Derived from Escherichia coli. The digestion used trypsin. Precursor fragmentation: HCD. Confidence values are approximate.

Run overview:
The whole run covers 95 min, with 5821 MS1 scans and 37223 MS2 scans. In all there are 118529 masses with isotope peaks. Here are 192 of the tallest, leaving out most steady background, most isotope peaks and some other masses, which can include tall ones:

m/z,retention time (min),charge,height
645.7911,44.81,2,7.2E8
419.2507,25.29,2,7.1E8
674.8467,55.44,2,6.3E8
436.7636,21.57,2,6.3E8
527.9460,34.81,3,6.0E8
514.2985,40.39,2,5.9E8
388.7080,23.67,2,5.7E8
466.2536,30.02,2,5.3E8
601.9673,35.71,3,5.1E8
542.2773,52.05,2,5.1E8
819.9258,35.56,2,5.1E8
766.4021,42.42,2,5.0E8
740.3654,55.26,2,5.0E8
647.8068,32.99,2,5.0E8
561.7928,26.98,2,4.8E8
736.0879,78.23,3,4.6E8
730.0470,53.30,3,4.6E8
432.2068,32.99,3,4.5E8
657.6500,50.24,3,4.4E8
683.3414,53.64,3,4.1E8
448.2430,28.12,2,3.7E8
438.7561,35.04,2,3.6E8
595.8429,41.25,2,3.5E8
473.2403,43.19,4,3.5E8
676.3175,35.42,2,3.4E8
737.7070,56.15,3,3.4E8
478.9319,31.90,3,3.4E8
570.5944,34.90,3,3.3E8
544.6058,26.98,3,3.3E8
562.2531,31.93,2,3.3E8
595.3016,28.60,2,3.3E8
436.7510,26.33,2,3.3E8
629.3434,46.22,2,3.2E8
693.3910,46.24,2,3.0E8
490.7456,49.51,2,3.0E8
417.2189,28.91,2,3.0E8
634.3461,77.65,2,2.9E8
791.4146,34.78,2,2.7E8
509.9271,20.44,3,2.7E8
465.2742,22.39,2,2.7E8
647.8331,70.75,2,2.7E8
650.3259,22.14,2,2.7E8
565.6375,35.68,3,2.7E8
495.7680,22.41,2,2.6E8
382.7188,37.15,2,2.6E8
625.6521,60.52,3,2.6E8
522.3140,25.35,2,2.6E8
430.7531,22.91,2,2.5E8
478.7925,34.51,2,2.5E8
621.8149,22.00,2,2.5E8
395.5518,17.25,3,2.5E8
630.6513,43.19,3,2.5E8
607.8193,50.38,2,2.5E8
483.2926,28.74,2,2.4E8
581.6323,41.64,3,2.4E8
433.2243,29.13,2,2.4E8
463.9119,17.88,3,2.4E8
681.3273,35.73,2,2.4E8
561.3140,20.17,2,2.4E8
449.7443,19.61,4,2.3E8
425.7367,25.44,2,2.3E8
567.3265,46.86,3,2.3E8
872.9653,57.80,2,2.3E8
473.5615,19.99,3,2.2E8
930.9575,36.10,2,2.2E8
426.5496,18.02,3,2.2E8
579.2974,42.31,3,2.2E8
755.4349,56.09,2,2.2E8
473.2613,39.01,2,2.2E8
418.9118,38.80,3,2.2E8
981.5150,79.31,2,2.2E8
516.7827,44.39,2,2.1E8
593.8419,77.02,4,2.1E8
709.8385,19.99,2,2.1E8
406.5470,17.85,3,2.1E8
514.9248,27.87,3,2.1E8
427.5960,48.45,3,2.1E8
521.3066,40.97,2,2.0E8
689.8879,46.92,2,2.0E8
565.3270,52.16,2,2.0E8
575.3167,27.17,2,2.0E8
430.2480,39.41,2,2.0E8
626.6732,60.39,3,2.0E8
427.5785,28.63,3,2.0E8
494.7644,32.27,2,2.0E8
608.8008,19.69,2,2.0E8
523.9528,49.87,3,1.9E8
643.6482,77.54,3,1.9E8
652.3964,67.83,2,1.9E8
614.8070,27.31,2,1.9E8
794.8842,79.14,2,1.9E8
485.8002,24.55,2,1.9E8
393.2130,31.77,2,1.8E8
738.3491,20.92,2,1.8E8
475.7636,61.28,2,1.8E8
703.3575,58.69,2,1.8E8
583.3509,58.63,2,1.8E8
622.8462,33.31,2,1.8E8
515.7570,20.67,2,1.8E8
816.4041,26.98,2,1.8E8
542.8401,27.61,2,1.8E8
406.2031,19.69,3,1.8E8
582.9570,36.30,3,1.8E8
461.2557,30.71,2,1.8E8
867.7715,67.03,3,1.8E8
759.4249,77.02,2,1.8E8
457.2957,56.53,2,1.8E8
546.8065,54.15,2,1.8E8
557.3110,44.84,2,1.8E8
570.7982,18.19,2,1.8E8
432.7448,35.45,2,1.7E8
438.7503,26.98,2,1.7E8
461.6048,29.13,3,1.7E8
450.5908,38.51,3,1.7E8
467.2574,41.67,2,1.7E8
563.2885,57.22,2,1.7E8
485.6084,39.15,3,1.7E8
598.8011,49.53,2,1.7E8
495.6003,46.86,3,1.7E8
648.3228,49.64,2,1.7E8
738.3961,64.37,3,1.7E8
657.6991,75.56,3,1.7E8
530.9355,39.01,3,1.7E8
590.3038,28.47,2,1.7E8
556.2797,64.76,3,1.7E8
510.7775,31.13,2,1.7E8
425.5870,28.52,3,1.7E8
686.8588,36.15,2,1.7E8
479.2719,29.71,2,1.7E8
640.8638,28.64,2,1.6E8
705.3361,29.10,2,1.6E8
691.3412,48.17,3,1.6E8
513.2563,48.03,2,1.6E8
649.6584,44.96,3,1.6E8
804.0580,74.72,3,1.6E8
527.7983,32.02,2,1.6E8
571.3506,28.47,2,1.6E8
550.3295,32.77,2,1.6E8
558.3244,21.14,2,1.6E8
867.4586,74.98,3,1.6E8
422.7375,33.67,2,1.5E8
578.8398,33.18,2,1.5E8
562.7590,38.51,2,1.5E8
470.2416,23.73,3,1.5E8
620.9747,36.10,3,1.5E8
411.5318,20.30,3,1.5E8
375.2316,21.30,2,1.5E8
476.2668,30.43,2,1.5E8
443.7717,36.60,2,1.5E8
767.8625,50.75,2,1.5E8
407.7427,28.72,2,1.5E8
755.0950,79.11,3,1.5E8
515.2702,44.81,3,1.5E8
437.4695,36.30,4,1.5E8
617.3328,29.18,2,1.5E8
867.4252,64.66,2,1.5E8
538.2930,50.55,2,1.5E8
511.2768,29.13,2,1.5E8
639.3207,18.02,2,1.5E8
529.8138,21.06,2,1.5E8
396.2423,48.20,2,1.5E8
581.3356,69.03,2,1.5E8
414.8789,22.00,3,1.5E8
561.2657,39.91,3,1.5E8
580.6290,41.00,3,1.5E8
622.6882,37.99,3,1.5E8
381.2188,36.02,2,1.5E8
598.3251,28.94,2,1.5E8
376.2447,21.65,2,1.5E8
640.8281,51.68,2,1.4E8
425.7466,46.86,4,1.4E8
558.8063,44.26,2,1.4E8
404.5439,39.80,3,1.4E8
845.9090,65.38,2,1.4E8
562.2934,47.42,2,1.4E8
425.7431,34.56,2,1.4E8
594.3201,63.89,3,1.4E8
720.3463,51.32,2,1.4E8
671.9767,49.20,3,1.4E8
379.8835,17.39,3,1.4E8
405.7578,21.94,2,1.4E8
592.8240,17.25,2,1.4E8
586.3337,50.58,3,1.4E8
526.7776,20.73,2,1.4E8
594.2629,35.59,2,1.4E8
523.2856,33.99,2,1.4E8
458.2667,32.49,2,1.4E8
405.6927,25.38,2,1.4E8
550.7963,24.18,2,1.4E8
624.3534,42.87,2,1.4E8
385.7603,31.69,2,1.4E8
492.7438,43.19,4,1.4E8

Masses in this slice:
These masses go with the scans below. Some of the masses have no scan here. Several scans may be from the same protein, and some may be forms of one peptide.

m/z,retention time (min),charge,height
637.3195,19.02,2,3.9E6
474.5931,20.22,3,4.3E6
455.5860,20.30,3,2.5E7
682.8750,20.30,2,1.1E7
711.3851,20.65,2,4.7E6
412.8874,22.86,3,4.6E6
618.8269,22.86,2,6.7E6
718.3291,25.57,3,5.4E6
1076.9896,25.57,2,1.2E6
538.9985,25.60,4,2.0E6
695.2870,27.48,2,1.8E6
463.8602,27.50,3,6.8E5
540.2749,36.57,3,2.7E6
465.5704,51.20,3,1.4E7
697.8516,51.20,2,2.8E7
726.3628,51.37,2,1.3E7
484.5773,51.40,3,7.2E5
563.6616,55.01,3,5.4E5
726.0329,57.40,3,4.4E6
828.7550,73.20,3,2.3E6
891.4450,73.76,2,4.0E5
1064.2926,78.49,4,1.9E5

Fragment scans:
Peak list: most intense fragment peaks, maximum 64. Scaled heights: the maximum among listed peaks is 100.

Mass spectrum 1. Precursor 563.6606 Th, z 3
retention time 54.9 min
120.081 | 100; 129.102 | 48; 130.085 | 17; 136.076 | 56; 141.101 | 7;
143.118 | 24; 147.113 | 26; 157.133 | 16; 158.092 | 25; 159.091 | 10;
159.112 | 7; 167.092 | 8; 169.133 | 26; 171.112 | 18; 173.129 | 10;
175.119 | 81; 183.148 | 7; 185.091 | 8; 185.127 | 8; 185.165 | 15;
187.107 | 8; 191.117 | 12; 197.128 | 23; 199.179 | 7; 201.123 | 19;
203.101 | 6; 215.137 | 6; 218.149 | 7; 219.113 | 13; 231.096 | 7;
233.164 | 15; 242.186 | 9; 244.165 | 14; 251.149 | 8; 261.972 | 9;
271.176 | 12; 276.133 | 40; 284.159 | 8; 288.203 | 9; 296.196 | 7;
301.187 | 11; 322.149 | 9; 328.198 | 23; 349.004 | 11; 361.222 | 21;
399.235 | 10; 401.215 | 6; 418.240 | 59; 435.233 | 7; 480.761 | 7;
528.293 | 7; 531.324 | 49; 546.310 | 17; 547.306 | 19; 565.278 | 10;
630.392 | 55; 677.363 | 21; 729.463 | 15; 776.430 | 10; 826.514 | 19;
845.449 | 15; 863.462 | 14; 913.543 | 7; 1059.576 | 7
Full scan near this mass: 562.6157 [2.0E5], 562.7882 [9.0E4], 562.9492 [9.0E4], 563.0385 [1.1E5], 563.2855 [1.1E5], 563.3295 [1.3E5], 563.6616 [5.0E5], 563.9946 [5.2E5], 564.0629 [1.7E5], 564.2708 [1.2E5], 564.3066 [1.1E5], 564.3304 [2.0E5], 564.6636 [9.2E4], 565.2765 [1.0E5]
Ranking:
#1 PSHLEIVSPVVIGSVR (confidence 0.99)
From: 2-oxoglutarate dehydrogenase E1 component (sucA, P0AFG5)
Peak labels:
158.092 → y1-NH3
175.119 → y1
185.091 → b2
284.159 → internal VSP
296.196 → internal PVV
322.149 → b3
361.222 → y3
401.215 → y4-NH3
418.240 → y4
435.233 → b4
480.761 → b9++
531.324 → y5
630.392 → y6
677.363 → b6
729.463 → y7
776.430 → b7
826.514 → y8
845.449 → b8-H2O
863.462 → b8
913.543 → y9
1059.576 → b10

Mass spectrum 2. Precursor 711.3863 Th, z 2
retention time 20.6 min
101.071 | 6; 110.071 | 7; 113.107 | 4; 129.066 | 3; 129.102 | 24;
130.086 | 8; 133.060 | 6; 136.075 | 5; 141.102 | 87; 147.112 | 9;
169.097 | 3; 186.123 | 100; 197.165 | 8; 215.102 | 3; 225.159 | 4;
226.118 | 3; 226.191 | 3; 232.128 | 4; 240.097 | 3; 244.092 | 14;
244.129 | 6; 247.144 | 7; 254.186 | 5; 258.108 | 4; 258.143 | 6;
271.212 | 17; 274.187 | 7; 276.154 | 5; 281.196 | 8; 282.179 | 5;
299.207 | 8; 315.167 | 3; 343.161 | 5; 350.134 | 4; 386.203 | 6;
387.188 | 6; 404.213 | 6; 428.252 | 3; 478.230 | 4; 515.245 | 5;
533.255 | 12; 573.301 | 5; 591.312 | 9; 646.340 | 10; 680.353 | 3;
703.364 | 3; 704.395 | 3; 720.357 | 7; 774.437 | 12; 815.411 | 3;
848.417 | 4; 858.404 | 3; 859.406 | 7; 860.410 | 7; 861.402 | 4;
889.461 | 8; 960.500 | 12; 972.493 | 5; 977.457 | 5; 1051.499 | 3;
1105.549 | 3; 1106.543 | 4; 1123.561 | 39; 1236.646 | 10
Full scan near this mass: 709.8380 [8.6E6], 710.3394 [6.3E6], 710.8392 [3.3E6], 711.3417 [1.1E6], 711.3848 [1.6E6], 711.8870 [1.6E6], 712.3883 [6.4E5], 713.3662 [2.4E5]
Ranking:
#1 [+57.0215]-KIYADKLEQEK (confidence 0.80)
#2 K[+57.0215]IYADKLEQEK (confidence 0.10)
The fragments leave the site open.
From: 2-oxoglutarate dehydrogenase E1 component (sucA, P0AFG5)
Peak labels for the leading candidate:
101.071 → Imm-Q
129.102 → y1-H2O
130.086 → y1-NH3
136.075 → Imm-Y
147.112 → y1
186.123 → b1
240.097 → internal EQ-H2O
244.129 → internal DK
258.108 → internal EQ
258.143 → y2-H2O
271.212 → a2
276.154 → y2
281.196 → b2-H2O
282.179 → b2-NH3
299.207 → b2
315.167 → internal ADK
350.134 → internal YAD
386.203 → y3-H2O
387.188 → y3-NH3
404.213 → y3
428.252 → internal ADKL
478.230 → internal YADK
515.245 → y4-H2O
533.255 → y4
646.340 → y5
774.437 → y6
889.461 → y7
960.500 → y8
1105.549 → y9-H2O
1106.543 → y9-NH3
1123.561 → y9
1236.646 → y10

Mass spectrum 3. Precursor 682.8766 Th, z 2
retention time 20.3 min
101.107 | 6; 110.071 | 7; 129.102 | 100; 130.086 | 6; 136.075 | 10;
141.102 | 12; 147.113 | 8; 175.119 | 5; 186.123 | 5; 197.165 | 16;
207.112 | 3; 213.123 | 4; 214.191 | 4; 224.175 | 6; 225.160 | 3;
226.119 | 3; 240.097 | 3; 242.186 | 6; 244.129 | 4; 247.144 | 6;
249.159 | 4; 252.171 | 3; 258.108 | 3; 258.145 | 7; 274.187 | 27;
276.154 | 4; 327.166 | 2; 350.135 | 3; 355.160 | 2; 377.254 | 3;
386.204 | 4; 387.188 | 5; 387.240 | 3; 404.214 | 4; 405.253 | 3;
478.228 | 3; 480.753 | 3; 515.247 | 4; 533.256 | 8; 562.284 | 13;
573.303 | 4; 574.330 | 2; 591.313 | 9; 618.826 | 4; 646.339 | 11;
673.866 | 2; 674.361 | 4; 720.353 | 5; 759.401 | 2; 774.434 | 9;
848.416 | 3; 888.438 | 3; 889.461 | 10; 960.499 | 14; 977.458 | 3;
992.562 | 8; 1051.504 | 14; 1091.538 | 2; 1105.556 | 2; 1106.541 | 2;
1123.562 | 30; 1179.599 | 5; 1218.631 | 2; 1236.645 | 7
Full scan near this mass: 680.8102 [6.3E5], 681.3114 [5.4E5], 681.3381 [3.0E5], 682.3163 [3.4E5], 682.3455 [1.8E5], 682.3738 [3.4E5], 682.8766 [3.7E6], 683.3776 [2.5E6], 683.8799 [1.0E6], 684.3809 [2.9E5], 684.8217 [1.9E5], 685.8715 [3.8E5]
Ranking:
#1 KIYADKLEQEK (confidence 0.99)
From: 2-oxoglutarate dehydrogenase E1 component (sucA, P0AFG5)
Peak labels:
101.107 → a1
129.102 → y1-H2O
130.086 → y1-NH3
136.075 → Imm-Y
147.113 → y1
214.191 → a2
224.175 → b2-H2O
225.160 → b2-NH3
240.097 → internal EQ-H2O
242.186 → b2
244.129 → internal DK
258.108 → internal EQ
258.145 → y2-H2O
276.154 → y2
350.135 → internal YAD
377.254 → a3
386.204 → y3-H2O
387.188 → y3-NH3
387.240 → b3-H2O
404.214 → y3
405.253 → b3
478.228 → internal YADK
480.753 → y8++
515.247 → y4-H2O
533.256 → y4
562.284 → y9++
573.303 → b5-H2O
591.313 → b5
618.826 → y10++
646.339 → y5
673.866 → precursor-H2O++
674.361 → precursor-NH3++
774.434 → y6
889.461 → y7
960.499 → y8
1105.556 → y9-H2O
1106.541 → y9-NH3
1123.562 → y9
1218.631 → b10
1236.645 → y10

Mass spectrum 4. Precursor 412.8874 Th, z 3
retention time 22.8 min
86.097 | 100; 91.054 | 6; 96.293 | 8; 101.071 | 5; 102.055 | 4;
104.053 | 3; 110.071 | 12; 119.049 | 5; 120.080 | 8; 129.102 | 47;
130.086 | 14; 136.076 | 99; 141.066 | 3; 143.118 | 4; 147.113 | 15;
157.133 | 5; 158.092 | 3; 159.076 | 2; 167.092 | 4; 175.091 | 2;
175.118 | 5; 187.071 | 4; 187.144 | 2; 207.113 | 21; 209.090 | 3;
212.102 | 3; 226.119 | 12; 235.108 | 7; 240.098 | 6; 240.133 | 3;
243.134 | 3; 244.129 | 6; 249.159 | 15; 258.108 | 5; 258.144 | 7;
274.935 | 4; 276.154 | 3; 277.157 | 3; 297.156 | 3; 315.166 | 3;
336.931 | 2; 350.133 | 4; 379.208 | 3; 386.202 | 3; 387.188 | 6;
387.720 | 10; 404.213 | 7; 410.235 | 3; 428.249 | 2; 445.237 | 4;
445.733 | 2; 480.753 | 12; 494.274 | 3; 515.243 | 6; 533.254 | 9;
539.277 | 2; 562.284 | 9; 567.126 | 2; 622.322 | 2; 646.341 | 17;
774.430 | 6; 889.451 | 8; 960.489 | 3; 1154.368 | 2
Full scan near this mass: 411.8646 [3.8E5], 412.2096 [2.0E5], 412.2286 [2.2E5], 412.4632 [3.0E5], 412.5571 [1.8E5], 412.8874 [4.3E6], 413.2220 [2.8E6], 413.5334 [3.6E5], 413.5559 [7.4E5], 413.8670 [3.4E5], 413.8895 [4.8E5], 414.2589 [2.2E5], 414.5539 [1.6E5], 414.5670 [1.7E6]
Relative to scan 3, this peptide measures about 128.10 Da lighter. Recurring here: that scan's y3, y4, y5, y6, y7, y8, y8++ and y9++. Moved by the same mass: scan 3's b3 to 277.157 (b2 here).
Ranking:
#1 IYADKLEQEK (confidence 0.99)
From: 2-oxoglutarate dehydrogenase E1 component (sucA, P0AFG5)
Peak labels:
86.097 → Imm-L/I
101.071 → Imm-Q
102.055 → Imm-E
129.102 → y1-H2O
130.086 → y1-NH3
136.076 → Imm-Y
147.113 → y1
159.076 → internal AD-CO
187.071 → internal AD
207.113 → internal YA-CO
235.108 → internal YA
240.098 → internal EQ-H2O
243.134 → internal LE
244.129 → internal DK
249.159 → a2
258.108 → internal EQ
258.144 → y2-H2O
276.154 → y2
277.157 → b2
297.156 → y7+++
315.166 → y5-NH3++
350.133 → internal YAD
379.208 → y6-NH3++
386.202 → y3-H2O
387.188 → y3-NH3
387.720 → y6++
404.213 → y3
428.249 → internal ADKL
445.237 → y7++
480.753 → y8++
515.243 → y4-H2O
533.254 → y4
562.284 → y9++
646.341 → y5
774.430 → y6
889.451 → y7
960.489 → y8

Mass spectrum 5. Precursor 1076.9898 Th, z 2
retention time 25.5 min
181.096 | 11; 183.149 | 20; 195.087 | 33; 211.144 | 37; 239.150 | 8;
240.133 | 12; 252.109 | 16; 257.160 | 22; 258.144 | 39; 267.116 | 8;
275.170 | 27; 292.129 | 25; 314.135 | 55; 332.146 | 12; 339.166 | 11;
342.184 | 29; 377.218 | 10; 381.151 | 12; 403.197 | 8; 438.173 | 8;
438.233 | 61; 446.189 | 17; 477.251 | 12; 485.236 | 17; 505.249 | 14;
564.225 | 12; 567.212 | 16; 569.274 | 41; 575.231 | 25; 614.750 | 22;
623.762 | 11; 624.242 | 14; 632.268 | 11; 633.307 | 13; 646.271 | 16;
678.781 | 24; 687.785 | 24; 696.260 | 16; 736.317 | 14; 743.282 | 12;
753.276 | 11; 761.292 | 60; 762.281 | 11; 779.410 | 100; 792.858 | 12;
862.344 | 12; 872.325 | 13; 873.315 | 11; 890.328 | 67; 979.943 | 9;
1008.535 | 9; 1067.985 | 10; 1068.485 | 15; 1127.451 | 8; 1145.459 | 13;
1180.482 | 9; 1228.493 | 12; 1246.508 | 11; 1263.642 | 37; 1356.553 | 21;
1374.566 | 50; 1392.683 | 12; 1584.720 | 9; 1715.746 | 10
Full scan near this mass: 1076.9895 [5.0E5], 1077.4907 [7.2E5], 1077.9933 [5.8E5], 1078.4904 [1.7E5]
Ranking:
#1 HGHNEADEPSATQPLMYQK (confidence 0.99)
From: 2-oxoglutarate dehydrogenase E1 component (sucA, P0AFG5)
Peak labels:
183.149 → internal PL-CO
195.087 → b2
211.144 → internal PL
252.109 → internal HN
257.160 → y2-H2O
258.144 → y2-NH3
275.170 → y2
292.129 → internal YQ
314.135 → b3-H2O
332.146 → b3
342.184 → internal PLM
381.151 → internal HNE
438.173 → internal GHNE
438.233 → y3
446.189 → b4
485.236 → internal PSATQ
505.249 → internal PLMY
564.225 → b11-H2O++
569.274 → y4
575.231 → b5
614.750 → b12-H2O++
623.762 → b12++
633.307 → internal PLMYQ
646.271 → b6
678.781 → b13-H2O++
687.785 → b13++
736.317 → b14++
743.282 → b7-H2O
761.292 → b7
779.410 → y6
792.858 → b15++
862.344 → a8
872.325 → b8-H2O
873.315 → b8-NH3
890.328 → b8
979.943 → y17++
1067.985 → precursor-H2O++
1068.485 → precursor-NH3++
1127.451 → b11-H2O
1145.459 → b11
1228.493 → b12-H2O
1246.508 → b12
1263.642 → y11
1356.553 → b13-H2O
1374.566 → b13
1392.683 → y12
1584.720 → b15
1715.746 → b16

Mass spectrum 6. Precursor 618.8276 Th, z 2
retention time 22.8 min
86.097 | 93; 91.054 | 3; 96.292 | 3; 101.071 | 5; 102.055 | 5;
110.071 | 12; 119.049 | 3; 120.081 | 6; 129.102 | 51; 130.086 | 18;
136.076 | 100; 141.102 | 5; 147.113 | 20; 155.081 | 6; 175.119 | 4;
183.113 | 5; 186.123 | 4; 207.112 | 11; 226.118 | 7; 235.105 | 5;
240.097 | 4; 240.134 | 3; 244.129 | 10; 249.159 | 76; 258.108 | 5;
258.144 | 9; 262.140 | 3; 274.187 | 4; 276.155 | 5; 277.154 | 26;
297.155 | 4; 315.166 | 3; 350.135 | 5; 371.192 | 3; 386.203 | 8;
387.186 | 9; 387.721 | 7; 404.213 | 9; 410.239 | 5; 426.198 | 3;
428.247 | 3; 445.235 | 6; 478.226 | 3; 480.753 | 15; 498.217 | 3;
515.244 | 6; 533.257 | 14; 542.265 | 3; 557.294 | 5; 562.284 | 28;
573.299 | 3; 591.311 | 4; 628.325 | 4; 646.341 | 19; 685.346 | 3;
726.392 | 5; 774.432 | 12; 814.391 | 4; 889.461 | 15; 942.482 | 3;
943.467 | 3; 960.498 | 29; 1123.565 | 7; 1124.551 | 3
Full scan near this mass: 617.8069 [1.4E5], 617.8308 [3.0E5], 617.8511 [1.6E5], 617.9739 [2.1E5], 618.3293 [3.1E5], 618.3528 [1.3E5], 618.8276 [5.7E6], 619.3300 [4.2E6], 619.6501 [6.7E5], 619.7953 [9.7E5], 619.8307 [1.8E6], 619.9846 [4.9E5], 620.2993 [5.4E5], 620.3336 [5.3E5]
Same neutral mass as scan 4, in a different charge state and at about the same time. Shared peaks include scan 4's y5, y6, y6++, y7, y7++, y8, y8++ and y9++.
Ranking:
#1 IYADKLEQEK (confidence 0.99)
From: 2-oxoglutarate dehydrogenase E1 component (sucA, P0AFG5)
Peak labels:
86.097 → Imm-L/I
101.071 → Imm-Q
102.055 → Imm-E
129.102 → y1-H2O
130.086 → y1-NH3
136.076 → Imm-Y
147.113 → y1
240.097 → internal EQ-H2O
244.129 → internal DK
249.159 → a2
258.108 → internal EQ
258.144 → y2-H2O
276.155 → y2
277.154 → b2
315.166 → internal ADK
350.135 → internal YAD
371.192 → internal LEQ
386.203 → y3-H2O
387.186 → y3-NH3
387.721 → y6++
404.213 → y3
428.247 → internal ADKL
445.235 → y7++
478.226 → internal YADK
480.753 → y8++
515.244 → y4-H2O
533.257 → y4
562.284 → y9++
573.299 → b5-H2O
591.311 → b5
628.325 → y5-H2O
646.341 → y5
774.432 → y6
889.461 → y7
942.482 → y8-H2O
943.467 → y8-NH3
960.498 → y8
1123.565 → y9

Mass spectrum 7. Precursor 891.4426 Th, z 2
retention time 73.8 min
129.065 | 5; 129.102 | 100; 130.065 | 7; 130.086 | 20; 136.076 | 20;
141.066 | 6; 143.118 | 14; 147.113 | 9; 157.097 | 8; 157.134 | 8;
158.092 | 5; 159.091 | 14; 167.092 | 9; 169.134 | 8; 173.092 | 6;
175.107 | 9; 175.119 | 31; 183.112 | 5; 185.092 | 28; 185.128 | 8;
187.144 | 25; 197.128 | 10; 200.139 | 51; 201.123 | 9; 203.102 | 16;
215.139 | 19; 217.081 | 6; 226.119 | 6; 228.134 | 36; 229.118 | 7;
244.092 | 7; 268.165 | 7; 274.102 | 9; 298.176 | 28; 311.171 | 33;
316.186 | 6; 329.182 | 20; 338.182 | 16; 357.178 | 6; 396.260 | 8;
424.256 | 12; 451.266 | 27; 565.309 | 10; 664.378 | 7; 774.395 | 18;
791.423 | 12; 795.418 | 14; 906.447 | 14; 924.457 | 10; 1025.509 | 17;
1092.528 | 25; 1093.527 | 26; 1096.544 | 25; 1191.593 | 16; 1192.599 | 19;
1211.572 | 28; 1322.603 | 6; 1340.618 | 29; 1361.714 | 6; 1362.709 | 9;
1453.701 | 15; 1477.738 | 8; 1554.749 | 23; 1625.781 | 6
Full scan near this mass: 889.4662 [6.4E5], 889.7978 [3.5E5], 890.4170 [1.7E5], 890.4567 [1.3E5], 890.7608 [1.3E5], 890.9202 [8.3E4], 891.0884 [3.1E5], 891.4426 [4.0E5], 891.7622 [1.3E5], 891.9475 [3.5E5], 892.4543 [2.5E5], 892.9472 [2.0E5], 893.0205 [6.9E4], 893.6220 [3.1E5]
Ranking:
#1 [+57.0215]-VATLEDATEMVNLYR (confidence 0.90)
From: 2-oxoglutarate dehydrogenase E1 component (sucA, P0AFG5)
Peak labels:
129.102 → a1
136.076 → Imm-Y
157.097 → b1
158.092 → y1-NH3
173.092 → internal AT
175.119 → y1
187.144 → internal TL-CO
197.128 → internal TL-H2O
200.139 → a2
215.139 → internal TL
228.134 → b2
311.171 → b3-H2O
329.182 → b3
338.182 → y2
424.256 → b4-H2O
451.266 → y3
565.309 → y4
664.378 → y5
795.418 → y6
906.447 → y7-H2O
924.457 → y7
1025.509 → y8
1096.544 → y9
1211.572 → y10
1322.603 → y11-H2O
1340.618 → y11
1453.701 → y12
1554.749 → y13
1625.781 → y14

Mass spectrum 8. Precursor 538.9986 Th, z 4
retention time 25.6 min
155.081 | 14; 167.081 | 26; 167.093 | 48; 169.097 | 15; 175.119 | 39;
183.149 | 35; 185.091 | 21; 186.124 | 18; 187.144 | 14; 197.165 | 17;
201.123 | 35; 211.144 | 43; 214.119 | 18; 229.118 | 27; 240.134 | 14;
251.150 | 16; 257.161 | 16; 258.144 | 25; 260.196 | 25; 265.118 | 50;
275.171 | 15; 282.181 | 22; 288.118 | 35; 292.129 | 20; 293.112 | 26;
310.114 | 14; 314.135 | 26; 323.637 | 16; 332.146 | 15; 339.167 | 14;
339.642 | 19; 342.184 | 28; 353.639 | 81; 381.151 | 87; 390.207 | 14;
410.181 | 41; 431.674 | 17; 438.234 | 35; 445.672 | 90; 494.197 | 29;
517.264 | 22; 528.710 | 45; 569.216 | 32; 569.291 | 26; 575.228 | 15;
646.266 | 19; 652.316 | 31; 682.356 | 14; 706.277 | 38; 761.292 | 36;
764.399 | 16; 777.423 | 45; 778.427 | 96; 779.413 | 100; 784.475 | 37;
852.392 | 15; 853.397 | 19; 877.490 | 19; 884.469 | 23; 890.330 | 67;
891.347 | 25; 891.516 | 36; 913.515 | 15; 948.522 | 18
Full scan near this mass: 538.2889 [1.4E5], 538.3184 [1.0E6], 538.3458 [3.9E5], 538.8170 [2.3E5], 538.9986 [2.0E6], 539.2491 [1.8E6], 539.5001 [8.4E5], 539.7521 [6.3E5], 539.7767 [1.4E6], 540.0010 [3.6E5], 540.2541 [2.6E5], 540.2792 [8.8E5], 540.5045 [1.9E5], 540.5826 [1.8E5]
The same neutral mass as scan 5, at another charge and at about the same time. Shared peaks include that scan's b3, b5, b6, b7, b8, y2, y3 and y6.
Ranking:
#1 HGHNEADEPSATQPLMYQK (confidence 0.99)
From: 2-oxoglutarate dehydrogenase E1 component (sucA, P0AFG5)
Peak labels:
167.093 → a2
257.161 → y2-H2O
258.144 → y2-NH3
275.171 → y2
288.118 → b5++
314.135 → b3-H2O
323.637 → b6++
332.146 → b3
342.184 → internal PLM
381.151 → b7++
390.207 → y6++
438.234 → y3
445.672 → b8++
494.197 → b9++
528.710 → b10-H2O++
575.228 → b5
646.266 → b6
682.356 → y5
761.292 → b7
779.413 → y6
890.330 → b8

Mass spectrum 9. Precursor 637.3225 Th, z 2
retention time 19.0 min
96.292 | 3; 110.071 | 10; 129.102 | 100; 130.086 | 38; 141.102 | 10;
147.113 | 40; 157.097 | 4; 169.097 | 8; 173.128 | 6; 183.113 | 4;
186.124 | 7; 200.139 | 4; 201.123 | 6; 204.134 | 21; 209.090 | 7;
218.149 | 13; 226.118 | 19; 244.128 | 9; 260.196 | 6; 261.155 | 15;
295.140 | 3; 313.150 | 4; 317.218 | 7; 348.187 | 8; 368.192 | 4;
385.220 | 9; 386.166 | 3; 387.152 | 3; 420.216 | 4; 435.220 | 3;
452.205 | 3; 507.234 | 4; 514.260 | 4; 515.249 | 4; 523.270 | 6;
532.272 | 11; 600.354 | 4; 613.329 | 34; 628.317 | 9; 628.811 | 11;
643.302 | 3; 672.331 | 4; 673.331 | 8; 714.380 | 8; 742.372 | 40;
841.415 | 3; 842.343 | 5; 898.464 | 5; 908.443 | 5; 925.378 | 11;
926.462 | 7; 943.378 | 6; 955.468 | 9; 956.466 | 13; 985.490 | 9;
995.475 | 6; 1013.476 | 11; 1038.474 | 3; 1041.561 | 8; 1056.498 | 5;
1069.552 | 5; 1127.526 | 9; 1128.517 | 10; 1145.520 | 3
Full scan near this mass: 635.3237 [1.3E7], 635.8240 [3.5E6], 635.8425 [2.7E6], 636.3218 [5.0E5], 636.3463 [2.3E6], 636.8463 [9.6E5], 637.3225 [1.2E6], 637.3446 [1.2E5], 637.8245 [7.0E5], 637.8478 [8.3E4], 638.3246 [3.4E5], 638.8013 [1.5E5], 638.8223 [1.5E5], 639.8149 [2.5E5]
Ranking:
#1 LDRLDEPSSNK (confidence 0.99)
From: 2-oxoglutarate dehydrogenase E1 component (sucA, P0AFG5)
Peak labels:
129.102 → y1-H2O
130.086 → y1-NH3
147.113 → y1
201.123 → a2
244.128 → y2-NH3
261.155 → y2
348.187 → y3
368.192 → b3-NH3
385.220 → b3
386.166 → internal PSSN
420.216 → b7++
435.220 → y4
514.260 → y5-H2O
515.249 → y5-NH3
523.270 → y9++
532.272 → y5
613.329 → b5
628.317 → precursor-H2O++
628.811 → precursor-NH3++
643.302 → y6-H2O
714.380 → a6
742.372 → b6
898.464 → a8
908.443 → b8-H2O
926.462 → b8
995.475 → b9-H2O
1127.526 → b10

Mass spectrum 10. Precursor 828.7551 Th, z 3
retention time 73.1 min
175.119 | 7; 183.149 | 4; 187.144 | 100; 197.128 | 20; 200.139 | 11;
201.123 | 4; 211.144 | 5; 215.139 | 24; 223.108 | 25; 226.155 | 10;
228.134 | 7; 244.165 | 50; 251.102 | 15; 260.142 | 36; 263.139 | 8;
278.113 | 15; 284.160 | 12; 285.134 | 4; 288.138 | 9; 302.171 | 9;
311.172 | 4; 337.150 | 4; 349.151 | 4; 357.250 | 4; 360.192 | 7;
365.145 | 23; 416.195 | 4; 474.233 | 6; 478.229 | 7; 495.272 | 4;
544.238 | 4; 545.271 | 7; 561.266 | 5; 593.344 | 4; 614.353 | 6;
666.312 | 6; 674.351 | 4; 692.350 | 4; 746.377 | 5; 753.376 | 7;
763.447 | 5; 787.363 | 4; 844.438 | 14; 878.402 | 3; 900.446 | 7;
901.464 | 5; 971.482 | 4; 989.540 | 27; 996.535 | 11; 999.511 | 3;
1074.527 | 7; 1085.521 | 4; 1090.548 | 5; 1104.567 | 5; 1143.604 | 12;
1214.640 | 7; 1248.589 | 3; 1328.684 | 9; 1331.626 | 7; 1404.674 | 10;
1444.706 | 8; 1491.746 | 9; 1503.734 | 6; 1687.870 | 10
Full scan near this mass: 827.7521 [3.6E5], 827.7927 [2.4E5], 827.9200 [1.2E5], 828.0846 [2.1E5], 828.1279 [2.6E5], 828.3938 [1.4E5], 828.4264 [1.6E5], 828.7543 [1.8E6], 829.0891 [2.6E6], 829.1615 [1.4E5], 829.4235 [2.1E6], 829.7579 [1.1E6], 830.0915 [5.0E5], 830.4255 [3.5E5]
Ranking:
#1 [+57.0215]-MVQAPIFHVNADDPEAVAFVTR (confidence 0.40)
From: 2-oxoglutarate dehydrogenase E1 component (sucA, P0AFG5), if the peptide is right
Peak labels:
175.119 → y1
260.142 → a2
288.138 → b2
416.195 → b3
495.272 → y9++
593.344 → y5
763.447 → y7
844.438 → b7
989.540 → y9
999.511 → y18++
1090.548 → y20-NH3++
1104.567 → y10
1404.674 → y13
1503.734 → y14

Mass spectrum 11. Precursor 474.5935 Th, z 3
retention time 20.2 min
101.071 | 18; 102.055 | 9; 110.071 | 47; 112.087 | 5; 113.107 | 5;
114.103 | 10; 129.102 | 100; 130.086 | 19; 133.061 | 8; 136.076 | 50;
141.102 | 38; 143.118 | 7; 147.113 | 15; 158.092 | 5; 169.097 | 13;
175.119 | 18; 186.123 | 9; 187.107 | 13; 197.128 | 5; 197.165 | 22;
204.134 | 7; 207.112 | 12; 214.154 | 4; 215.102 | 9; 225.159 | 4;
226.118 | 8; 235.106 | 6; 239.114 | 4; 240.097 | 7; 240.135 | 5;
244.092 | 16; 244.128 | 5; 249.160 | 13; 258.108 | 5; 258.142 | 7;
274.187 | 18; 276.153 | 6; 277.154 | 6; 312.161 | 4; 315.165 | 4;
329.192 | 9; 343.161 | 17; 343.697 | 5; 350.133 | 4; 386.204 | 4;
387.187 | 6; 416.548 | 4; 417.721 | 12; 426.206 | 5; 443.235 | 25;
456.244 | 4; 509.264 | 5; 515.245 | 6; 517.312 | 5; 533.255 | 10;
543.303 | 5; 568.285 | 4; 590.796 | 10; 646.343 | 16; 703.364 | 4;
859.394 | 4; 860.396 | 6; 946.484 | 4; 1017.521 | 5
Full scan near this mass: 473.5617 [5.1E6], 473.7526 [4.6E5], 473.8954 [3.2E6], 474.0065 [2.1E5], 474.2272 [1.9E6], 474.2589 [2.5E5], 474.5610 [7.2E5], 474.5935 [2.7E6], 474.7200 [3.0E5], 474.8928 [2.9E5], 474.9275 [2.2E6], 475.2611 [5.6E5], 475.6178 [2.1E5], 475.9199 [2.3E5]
Relative to scan 3, the neutral mass is about 57.02 Da heavier. Shared peaks include scan 3's y1, y2, y4 and y5. Moved by the same mass, divided by the ion's charge: that scan's y7 to 946.484, y8 to 1017.521, y8++ to 509.264, y9++ to 590.796.
Ranking:
#1 KIYADK[+57.0215]LEQEK (confidence 0.55)
#2 KIYAD[+57.0215]KLEQEK (confidence 0.20)
The fragments leave the site open.
From: 2-oxoglutarate dehydrogenase E1 component (sucA, P0AFG5), if the peptide is right
Peak labels for the leading candidate:
101.071 → Imm-Q
102.055 → Imm-E
129.102 → y1-H2O
130.086 → y1-NH3
136.076 → Imm-Y
147.113 → y1
225.159 → b2-NH3
258.142 → y2-H2O
276.153 → y2
350.133 → internal YAD
386.204 → y3-H2O
387.187 → y3-NH3
509.264 → y8++
515.245 → y4-H2O
533.255 → y4
590.796 → y9++
646.343 → y5
946.484 → y7
1017.521 → y8

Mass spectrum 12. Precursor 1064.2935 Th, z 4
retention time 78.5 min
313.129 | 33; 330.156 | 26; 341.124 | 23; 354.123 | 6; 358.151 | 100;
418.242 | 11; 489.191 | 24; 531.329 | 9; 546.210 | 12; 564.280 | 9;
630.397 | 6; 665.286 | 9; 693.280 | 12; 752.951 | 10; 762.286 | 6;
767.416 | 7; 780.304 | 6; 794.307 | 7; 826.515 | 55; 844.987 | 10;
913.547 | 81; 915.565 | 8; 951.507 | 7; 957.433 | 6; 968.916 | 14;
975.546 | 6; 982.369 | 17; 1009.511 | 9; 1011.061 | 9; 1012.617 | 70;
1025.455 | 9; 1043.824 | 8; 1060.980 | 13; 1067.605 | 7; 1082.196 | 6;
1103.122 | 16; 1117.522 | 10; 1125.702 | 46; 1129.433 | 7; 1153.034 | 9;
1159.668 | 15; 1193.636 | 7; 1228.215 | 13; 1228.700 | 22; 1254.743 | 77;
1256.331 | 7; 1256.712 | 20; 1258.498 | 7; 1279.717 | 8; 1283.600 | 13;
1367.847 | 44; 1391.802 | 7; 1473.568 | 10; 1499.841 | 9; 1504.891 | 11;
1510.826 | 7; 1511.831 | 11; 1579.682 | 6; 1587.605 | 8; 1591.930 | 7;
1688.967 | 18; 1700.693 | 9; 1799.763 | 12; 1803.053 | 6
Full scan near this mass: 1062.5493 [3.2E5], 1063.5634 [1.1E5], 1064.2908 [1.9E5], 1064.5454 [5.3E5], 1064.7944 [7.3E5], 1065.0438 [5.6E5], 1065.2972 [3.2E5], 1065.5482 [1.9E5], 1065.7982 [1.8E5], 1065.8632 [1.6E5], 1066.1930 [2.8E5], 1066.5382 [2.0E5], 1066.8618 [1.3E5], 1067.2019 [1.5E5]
Compared with scan 1, this peptide measures about 2565.18 Da heavier. Recurring here: that scan's y4, y5, y6, y8 and y9.
Ranking:
#1 YH[+57.0215]MGFSSDFQTDGGLVHLALAFNPSHLEIVSPVVIGSVR (confidence 0.55)
#2 [+57.0215]-YHMGFSSDFQTDGGLVHLALAFNPSHLEIVSPVVIGSVR (confidence 0.15)
The fragments leave the site open.
From: 2-oxoglutarate dehydrogenase E1 component (sucA, P0AFG5), if the peptide is right
Peak labels for the leading candidate:
330.156 → a2
358.151 → b2
418.242 → y4
489.191 → b3
531.329 → y5
546.210 → b4
564.280 → internal PSHLE
630.397 → y6
665.286 → a5
693.280 → b5
752.951 → y14++
780.304 → b6
794.307 → b14++
826.515 → y8
844.987 → y16++
913.547 → y9
968.916 → b17++
975.546 → y18++
982.369 → b8
1011.061 → y19++
1012.617 → y10
1025.455 → b18++
1043.824 → b28+++
1060.980 → b19++
1067.605 → y20++
1103.122 → y21++
1117.522 → b20++
1125.702 → y11
1129.433 → b9
1153.034 → b21++
1159.668 → y22++
1228.215 → y23++
1254.743 → y12
1283.600 → b23++
1367.847 → y13
1473.568 → b12
1504.891 → y14
1587.605 → b14
1591.930 → y15
1688.967 → y16
1700.693 → b15
1799.763 → b16

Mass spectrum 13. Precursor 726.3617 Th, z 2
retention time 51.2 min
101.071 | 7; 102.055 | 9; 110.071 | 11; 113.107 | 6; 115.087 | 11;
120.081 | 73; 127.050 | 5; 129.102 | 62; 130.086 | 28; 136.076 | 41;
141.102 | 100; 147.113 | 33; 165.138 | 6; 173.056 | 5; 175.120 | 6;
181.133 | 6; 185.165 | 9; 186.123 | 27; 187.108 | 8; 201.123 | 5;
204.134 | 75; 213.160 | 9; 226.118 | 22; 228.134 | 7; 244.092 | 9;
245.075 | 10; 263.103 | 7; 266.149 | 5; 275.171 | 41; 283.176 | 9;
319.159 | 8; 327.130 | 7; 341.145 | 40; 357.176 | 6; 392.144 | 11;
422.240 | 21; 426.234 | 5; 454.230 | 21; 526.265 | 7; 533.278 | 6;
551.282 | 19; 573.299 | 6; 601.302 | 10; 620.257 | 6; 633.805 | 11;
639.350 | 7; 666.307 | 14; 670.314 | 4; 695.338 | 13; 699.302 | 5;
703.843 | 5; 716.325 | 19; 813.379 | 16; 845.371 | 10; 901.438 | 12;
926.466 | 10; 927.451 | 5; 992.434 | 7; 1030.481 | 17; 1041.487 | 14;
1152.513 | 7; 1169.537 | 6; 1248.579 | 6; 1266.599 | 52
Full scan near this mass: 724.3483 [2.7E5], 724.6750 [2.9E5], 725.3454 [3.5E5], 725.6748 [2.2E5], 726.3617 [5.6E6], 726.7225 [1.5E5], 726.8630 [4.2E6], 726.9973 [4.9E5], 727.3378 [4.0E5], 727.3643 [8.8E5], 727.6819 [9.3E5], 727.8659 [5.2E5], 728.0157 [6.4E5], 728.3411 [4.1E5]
Ranking:
#1 [+57.0215]-KPQDLFDEFAGK (confidence 0.70)
#2 K[+57.0215]PQDLFDEFAGK (confidence 0.20)
The fragments leave the site open.
From: 2-oxoglutarate dehydrogenase E1 component (sucA, P0AFG5)
Peak labels for the leading candidate:
101.071 → Imm-Q
102.055 → Imm-E
120.081 → Imm-F
129.102 → y1-H2O
130.086 → y1-NH3
147.113 → y1
186.123 → b1
187.108 → y2-NH3
204.134 → y2
226.118 → internal PQ
244.092 → internal QD
245.075 → internal DE
263.103 → internal FD
266.149 → b2-NH3
275.171 → y3
283.176 → b2
341.145 → internal PQD
357.176 → internal QDL
392.144 → internal FDE
422.240 → y4
454.230 → internal PQDL
526.265 → b4
533.278 → y5-H2O
551.282 → y5
601.302 → internal PQDLF
633.805 → y11++
639.350 → b5
666.307 → y6
716.325 → internal PQDLFD
813.379 → y7
901.438 → b7
926.466 → y8
1030.481 → b8
1041.487 → y9
1152.513 → y10-NH3
1169.537 → y10
1248.579 → b10
1266.599 → y11

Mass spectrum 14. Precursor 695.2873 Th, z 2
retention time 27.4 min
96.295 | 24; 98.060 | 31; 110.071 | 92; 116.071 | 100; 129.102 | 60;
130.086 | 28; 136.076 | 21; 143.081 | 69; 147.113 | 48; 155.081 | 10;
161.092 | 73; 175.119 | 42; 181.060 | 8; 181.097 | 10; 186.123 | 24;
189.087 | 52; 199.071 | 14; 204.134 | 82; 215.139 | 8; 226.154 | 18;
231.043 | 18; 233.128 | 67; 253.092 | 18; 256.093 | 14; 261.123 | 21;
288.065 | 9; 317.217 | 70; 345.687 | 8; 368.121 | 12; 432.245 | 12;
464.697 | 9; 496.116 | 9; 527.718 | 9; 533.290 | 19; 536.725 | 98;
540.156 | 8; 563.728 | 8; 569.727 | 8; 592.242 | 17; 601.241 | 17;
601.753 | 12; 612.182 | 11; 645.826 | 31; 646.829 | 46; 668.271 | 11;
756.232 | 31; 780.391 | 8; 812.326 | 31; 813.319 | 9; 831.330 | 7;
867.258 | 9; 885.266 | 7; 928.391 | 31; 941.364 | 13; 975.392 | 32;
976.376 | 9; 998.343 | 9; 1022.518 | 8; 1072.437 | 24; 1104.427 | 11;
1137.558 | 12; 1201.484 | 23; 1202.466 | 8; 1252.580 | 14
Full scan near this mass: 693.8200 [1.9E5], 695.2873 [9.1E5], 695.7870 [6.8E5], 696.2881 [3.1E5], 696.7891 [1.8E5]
Ranking:
#1 STPYC[+305.0682]TDIGK (confidence 0.90)
From: 2-oxoglutarate dehydrogenase E1 component (sucA, P0AFG5)
Peak labels:
129.102 → y1-H2O
130.086 → y1-NH3
136.076 → Imm-Y
147.113 → y1
161.092 → a2
186.123 → y2-H2O
189.087 → b2
204.134 → y2
317.217 → y3
432.245 → y4
533.290 → y5
592.242 → y8-H2O++
601.241 → y8++
941.364 → y6
1104.427 → y7
1201.484 → y8

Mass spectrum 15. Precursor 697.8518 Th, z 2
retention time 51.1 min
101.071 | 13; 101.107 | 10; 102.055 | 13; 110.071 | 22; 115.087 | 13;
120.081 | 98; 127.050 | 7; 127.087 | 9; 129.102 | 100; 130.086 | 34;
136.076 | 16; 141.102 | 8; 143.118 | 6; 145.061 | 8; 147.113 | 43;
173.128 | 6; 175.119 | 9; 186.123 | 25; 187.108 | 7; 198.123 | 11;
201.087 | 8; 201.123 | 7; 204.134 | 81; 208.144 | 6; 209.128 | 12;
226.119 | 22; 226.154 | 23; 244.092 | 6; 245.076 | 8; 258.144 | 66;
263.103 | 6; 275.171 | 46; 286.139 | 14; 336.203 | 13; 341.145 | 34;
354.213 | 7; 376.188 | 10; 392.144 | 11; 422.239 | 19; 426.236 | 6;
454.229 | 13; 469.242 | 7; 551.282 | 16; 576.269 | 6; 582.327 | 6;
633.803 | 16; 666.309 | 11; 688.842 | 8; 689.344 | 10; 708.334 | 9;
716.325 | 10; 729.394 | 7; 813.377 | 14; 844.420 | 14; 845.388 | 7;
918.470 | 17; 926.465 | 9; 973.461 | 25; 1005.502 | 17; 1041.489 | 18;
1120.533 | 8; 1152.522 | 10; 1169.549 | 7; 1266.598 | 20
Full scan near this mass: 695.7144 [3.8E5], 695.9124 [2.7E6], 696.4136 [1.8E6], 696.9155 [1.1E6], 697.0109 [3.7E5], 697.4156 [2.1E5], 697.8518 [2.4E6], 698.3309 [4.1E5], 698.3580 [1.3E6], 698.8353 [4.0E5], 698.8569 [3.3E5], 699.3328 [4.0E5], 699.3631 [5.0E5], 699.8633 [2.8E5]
Ranking:
#1 KPQDLFDEFAGK (confidence 0.99)
From: 2-oxoglutarate dehydrogenase E1 component (sucA, P0AFG5)
Peak labels:
101.071 → Imm-Q
101.107 → a1
102.055 → Imm-E
120.081 → Imm-F
129.102 → y1-H2O
130.086 → y1-NH3
147.113 → y1
186.123 → y2-H2O
187.108 → y2-NH3
198.123 → internal PQ-CO
204.134 → y2
208.144 → b2-H2O
209.128 → b2-NH3
226.119 → internal PQ
226.154 → b2
244.092 → internal QD
245.076 → internal DE
258.144 → y3-NH3
263.103 → internal FD
275.171 → y3
336.203 → b3-H2O
341.145 → internal PQD
354.213 → b3
376.188 → internal DLF
392.144 → internal FDE
422.239 → y4
454.229 → internal PQDL
469.242 → b4
551.282 → y5
576.269 → y10-H2O++
582.327 → b5
633.803 → y11++
666.309 → y6
688.842 → precursor-H2O++
689.344 → precursor-NH3++
716.325 → internal PQDLFD
729.394 → b6
813.377 → y7
844.420 → b7
926.465 → y8
973.461 → b8
1041.489 → y9
1120.533 → b9
1152.522 → y10-NH3
1169.549 → y10
1266.598 → y11

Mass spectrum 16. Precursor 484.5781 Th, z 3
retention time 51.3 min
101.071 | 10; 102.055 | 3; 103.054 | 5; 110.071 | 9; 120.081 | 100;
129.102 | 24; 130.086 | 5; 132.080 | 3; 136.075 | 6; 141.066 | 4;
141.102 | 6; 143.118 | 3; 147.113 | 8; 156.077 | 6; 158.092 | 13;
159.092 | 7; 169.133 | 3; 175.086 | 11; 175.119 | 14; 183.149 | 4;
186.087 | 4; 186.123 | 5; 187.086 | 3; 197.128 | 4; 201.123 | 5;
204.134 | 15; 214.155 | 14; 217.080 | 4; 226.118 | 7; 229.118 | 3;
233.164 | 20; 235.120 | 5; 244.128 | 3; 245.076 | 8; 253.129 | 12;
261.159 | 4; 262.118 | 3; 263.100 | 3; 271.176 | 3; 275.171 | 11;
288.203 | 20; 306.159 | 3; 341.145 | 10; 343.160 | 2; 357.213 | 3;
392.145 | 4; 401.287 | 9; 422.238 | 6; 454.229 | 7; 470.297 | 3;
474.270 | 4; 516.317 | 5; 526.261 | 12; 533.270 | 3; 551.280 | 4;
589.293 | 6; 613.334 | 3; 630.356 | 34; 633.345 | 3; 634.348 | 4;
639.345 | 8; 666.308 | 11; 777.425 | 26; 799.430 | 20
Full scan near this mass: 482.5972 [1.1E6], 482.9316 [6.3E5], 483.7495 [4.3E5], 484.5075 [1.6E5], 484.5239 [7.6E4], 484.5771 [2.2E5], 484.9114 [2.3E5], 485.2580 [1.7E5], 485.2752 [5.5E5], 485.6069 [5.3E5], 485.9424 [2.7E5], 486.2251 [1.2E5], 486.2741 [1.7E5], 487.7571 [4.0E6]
Against scan 15, this peptide measures about 57.02 Da heavier. Shared peaks include scan 15's y1, y2, y3, y4, y5 and y6. Shifted by that mass: scan 15's b4 to 526.261, b5 to 639.345.
Ranking:
#1 [+57.0215]-KPQDLFDEFAGK (confidence 0.55)
#2 KPQD[+57.0215]LFDEFAGK (confidence 0.15)
#3 K[+57.0215]PQDLFDEFAGK (confidence 0.10)
The fragments leave the site open.
From: 2-oxoglutarate dehydrogenase E1 component (sucA, P0AFG5), if the peptide is right
Peak labels for the leading candidate:
101.071 → Imm-Q
102.055 → Imm-E
120.081 → Imm-F
129.102 → y1-H2O
130.086 → y1-NH3
147.113 → y1
186.123 → b1
204.134 → y2
275.171 → y3
341.145 → internal PQD
392.145 → internal FDE
422.238 → y4
454.229 → internal PQDL
526.261 → b4
533.270 → y5-H2O
551.280 → y5
639.345 → b5
666.308 → y6

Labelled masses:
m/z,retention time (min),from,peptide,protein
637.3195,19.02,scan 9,LDRLDEPSSNK,sucA
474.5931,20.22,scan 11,KIYADK[+57.0215]LEQEK (uncertain),"sucA, if the peptide is right"
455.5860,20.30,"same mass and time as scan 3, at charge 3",KIYADKLEQEK,sucA
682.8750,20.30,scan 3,KIYADKLEQEK,sucA
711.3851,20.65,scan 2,[+57.0215]-KIYADKLEQEK (site uncertain),sucA
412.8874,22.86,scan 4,IYADKLEQEK,sucA
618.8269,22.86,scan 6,IYADKLEQEK,sucA
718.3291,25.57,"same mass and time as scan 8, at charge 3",HGHNEADEPSATQPLMYQK,sucA
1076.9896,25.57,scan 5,HGHNEADEPSATQPLMYQK,sucA
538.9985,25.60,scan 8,HGHNEADEPSATQPLMYQK,sucA
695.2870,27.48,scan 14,STPYC[+305.0682]TDIGK,sucA
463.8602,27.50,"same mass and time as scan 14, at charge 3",STPYC[+305.0682]TDIGK,sucA
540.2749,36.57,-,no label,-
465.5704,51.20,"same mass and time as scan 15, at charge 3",KPQDLFDEFAGK,sucA
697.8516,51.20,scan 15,KPQDLFDEFAGK,sucA
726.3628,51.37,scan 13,[+57.0215]-KPQDLFDEFAGK (site uncertain),sucA
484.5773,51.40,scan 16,[+57.0215]-KPQDLFDEFAGK (uncertain),"sucA, if the peptide is right"
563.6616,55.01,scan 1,PSHLEIVSPVVIGSVR,sucA
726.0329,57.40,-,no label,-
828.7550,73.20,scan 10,[+57.0215]-MVQAPIFHVNADDPEAVAFVTR (only a guess),"sucA, if the peptide is right"
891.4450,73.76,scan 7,[+57.0215]-VATLEDATEMVNLYR,sucA
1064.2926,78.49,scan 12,YH[+57.0215]MGFSSDFQTDGGLVHLALAFNPSHLEIVSPVVIGSVR (uncertain),"sucA, if the peptide is right"

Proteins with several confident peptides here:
- Scans 1, 2, 3, 4, 5, 6, 7, 8, 9, 13, 14 and 15: 8 peptides of 2-oxoglutarate dehydrogenase E1 component (sucA, P0AFG5). These scans cover residues 274-285, 320-335, 338-348, 404-413, 458-476 and 485-510 of its 933 residues. Scans 10, 11, 12 and 16 may belong here too.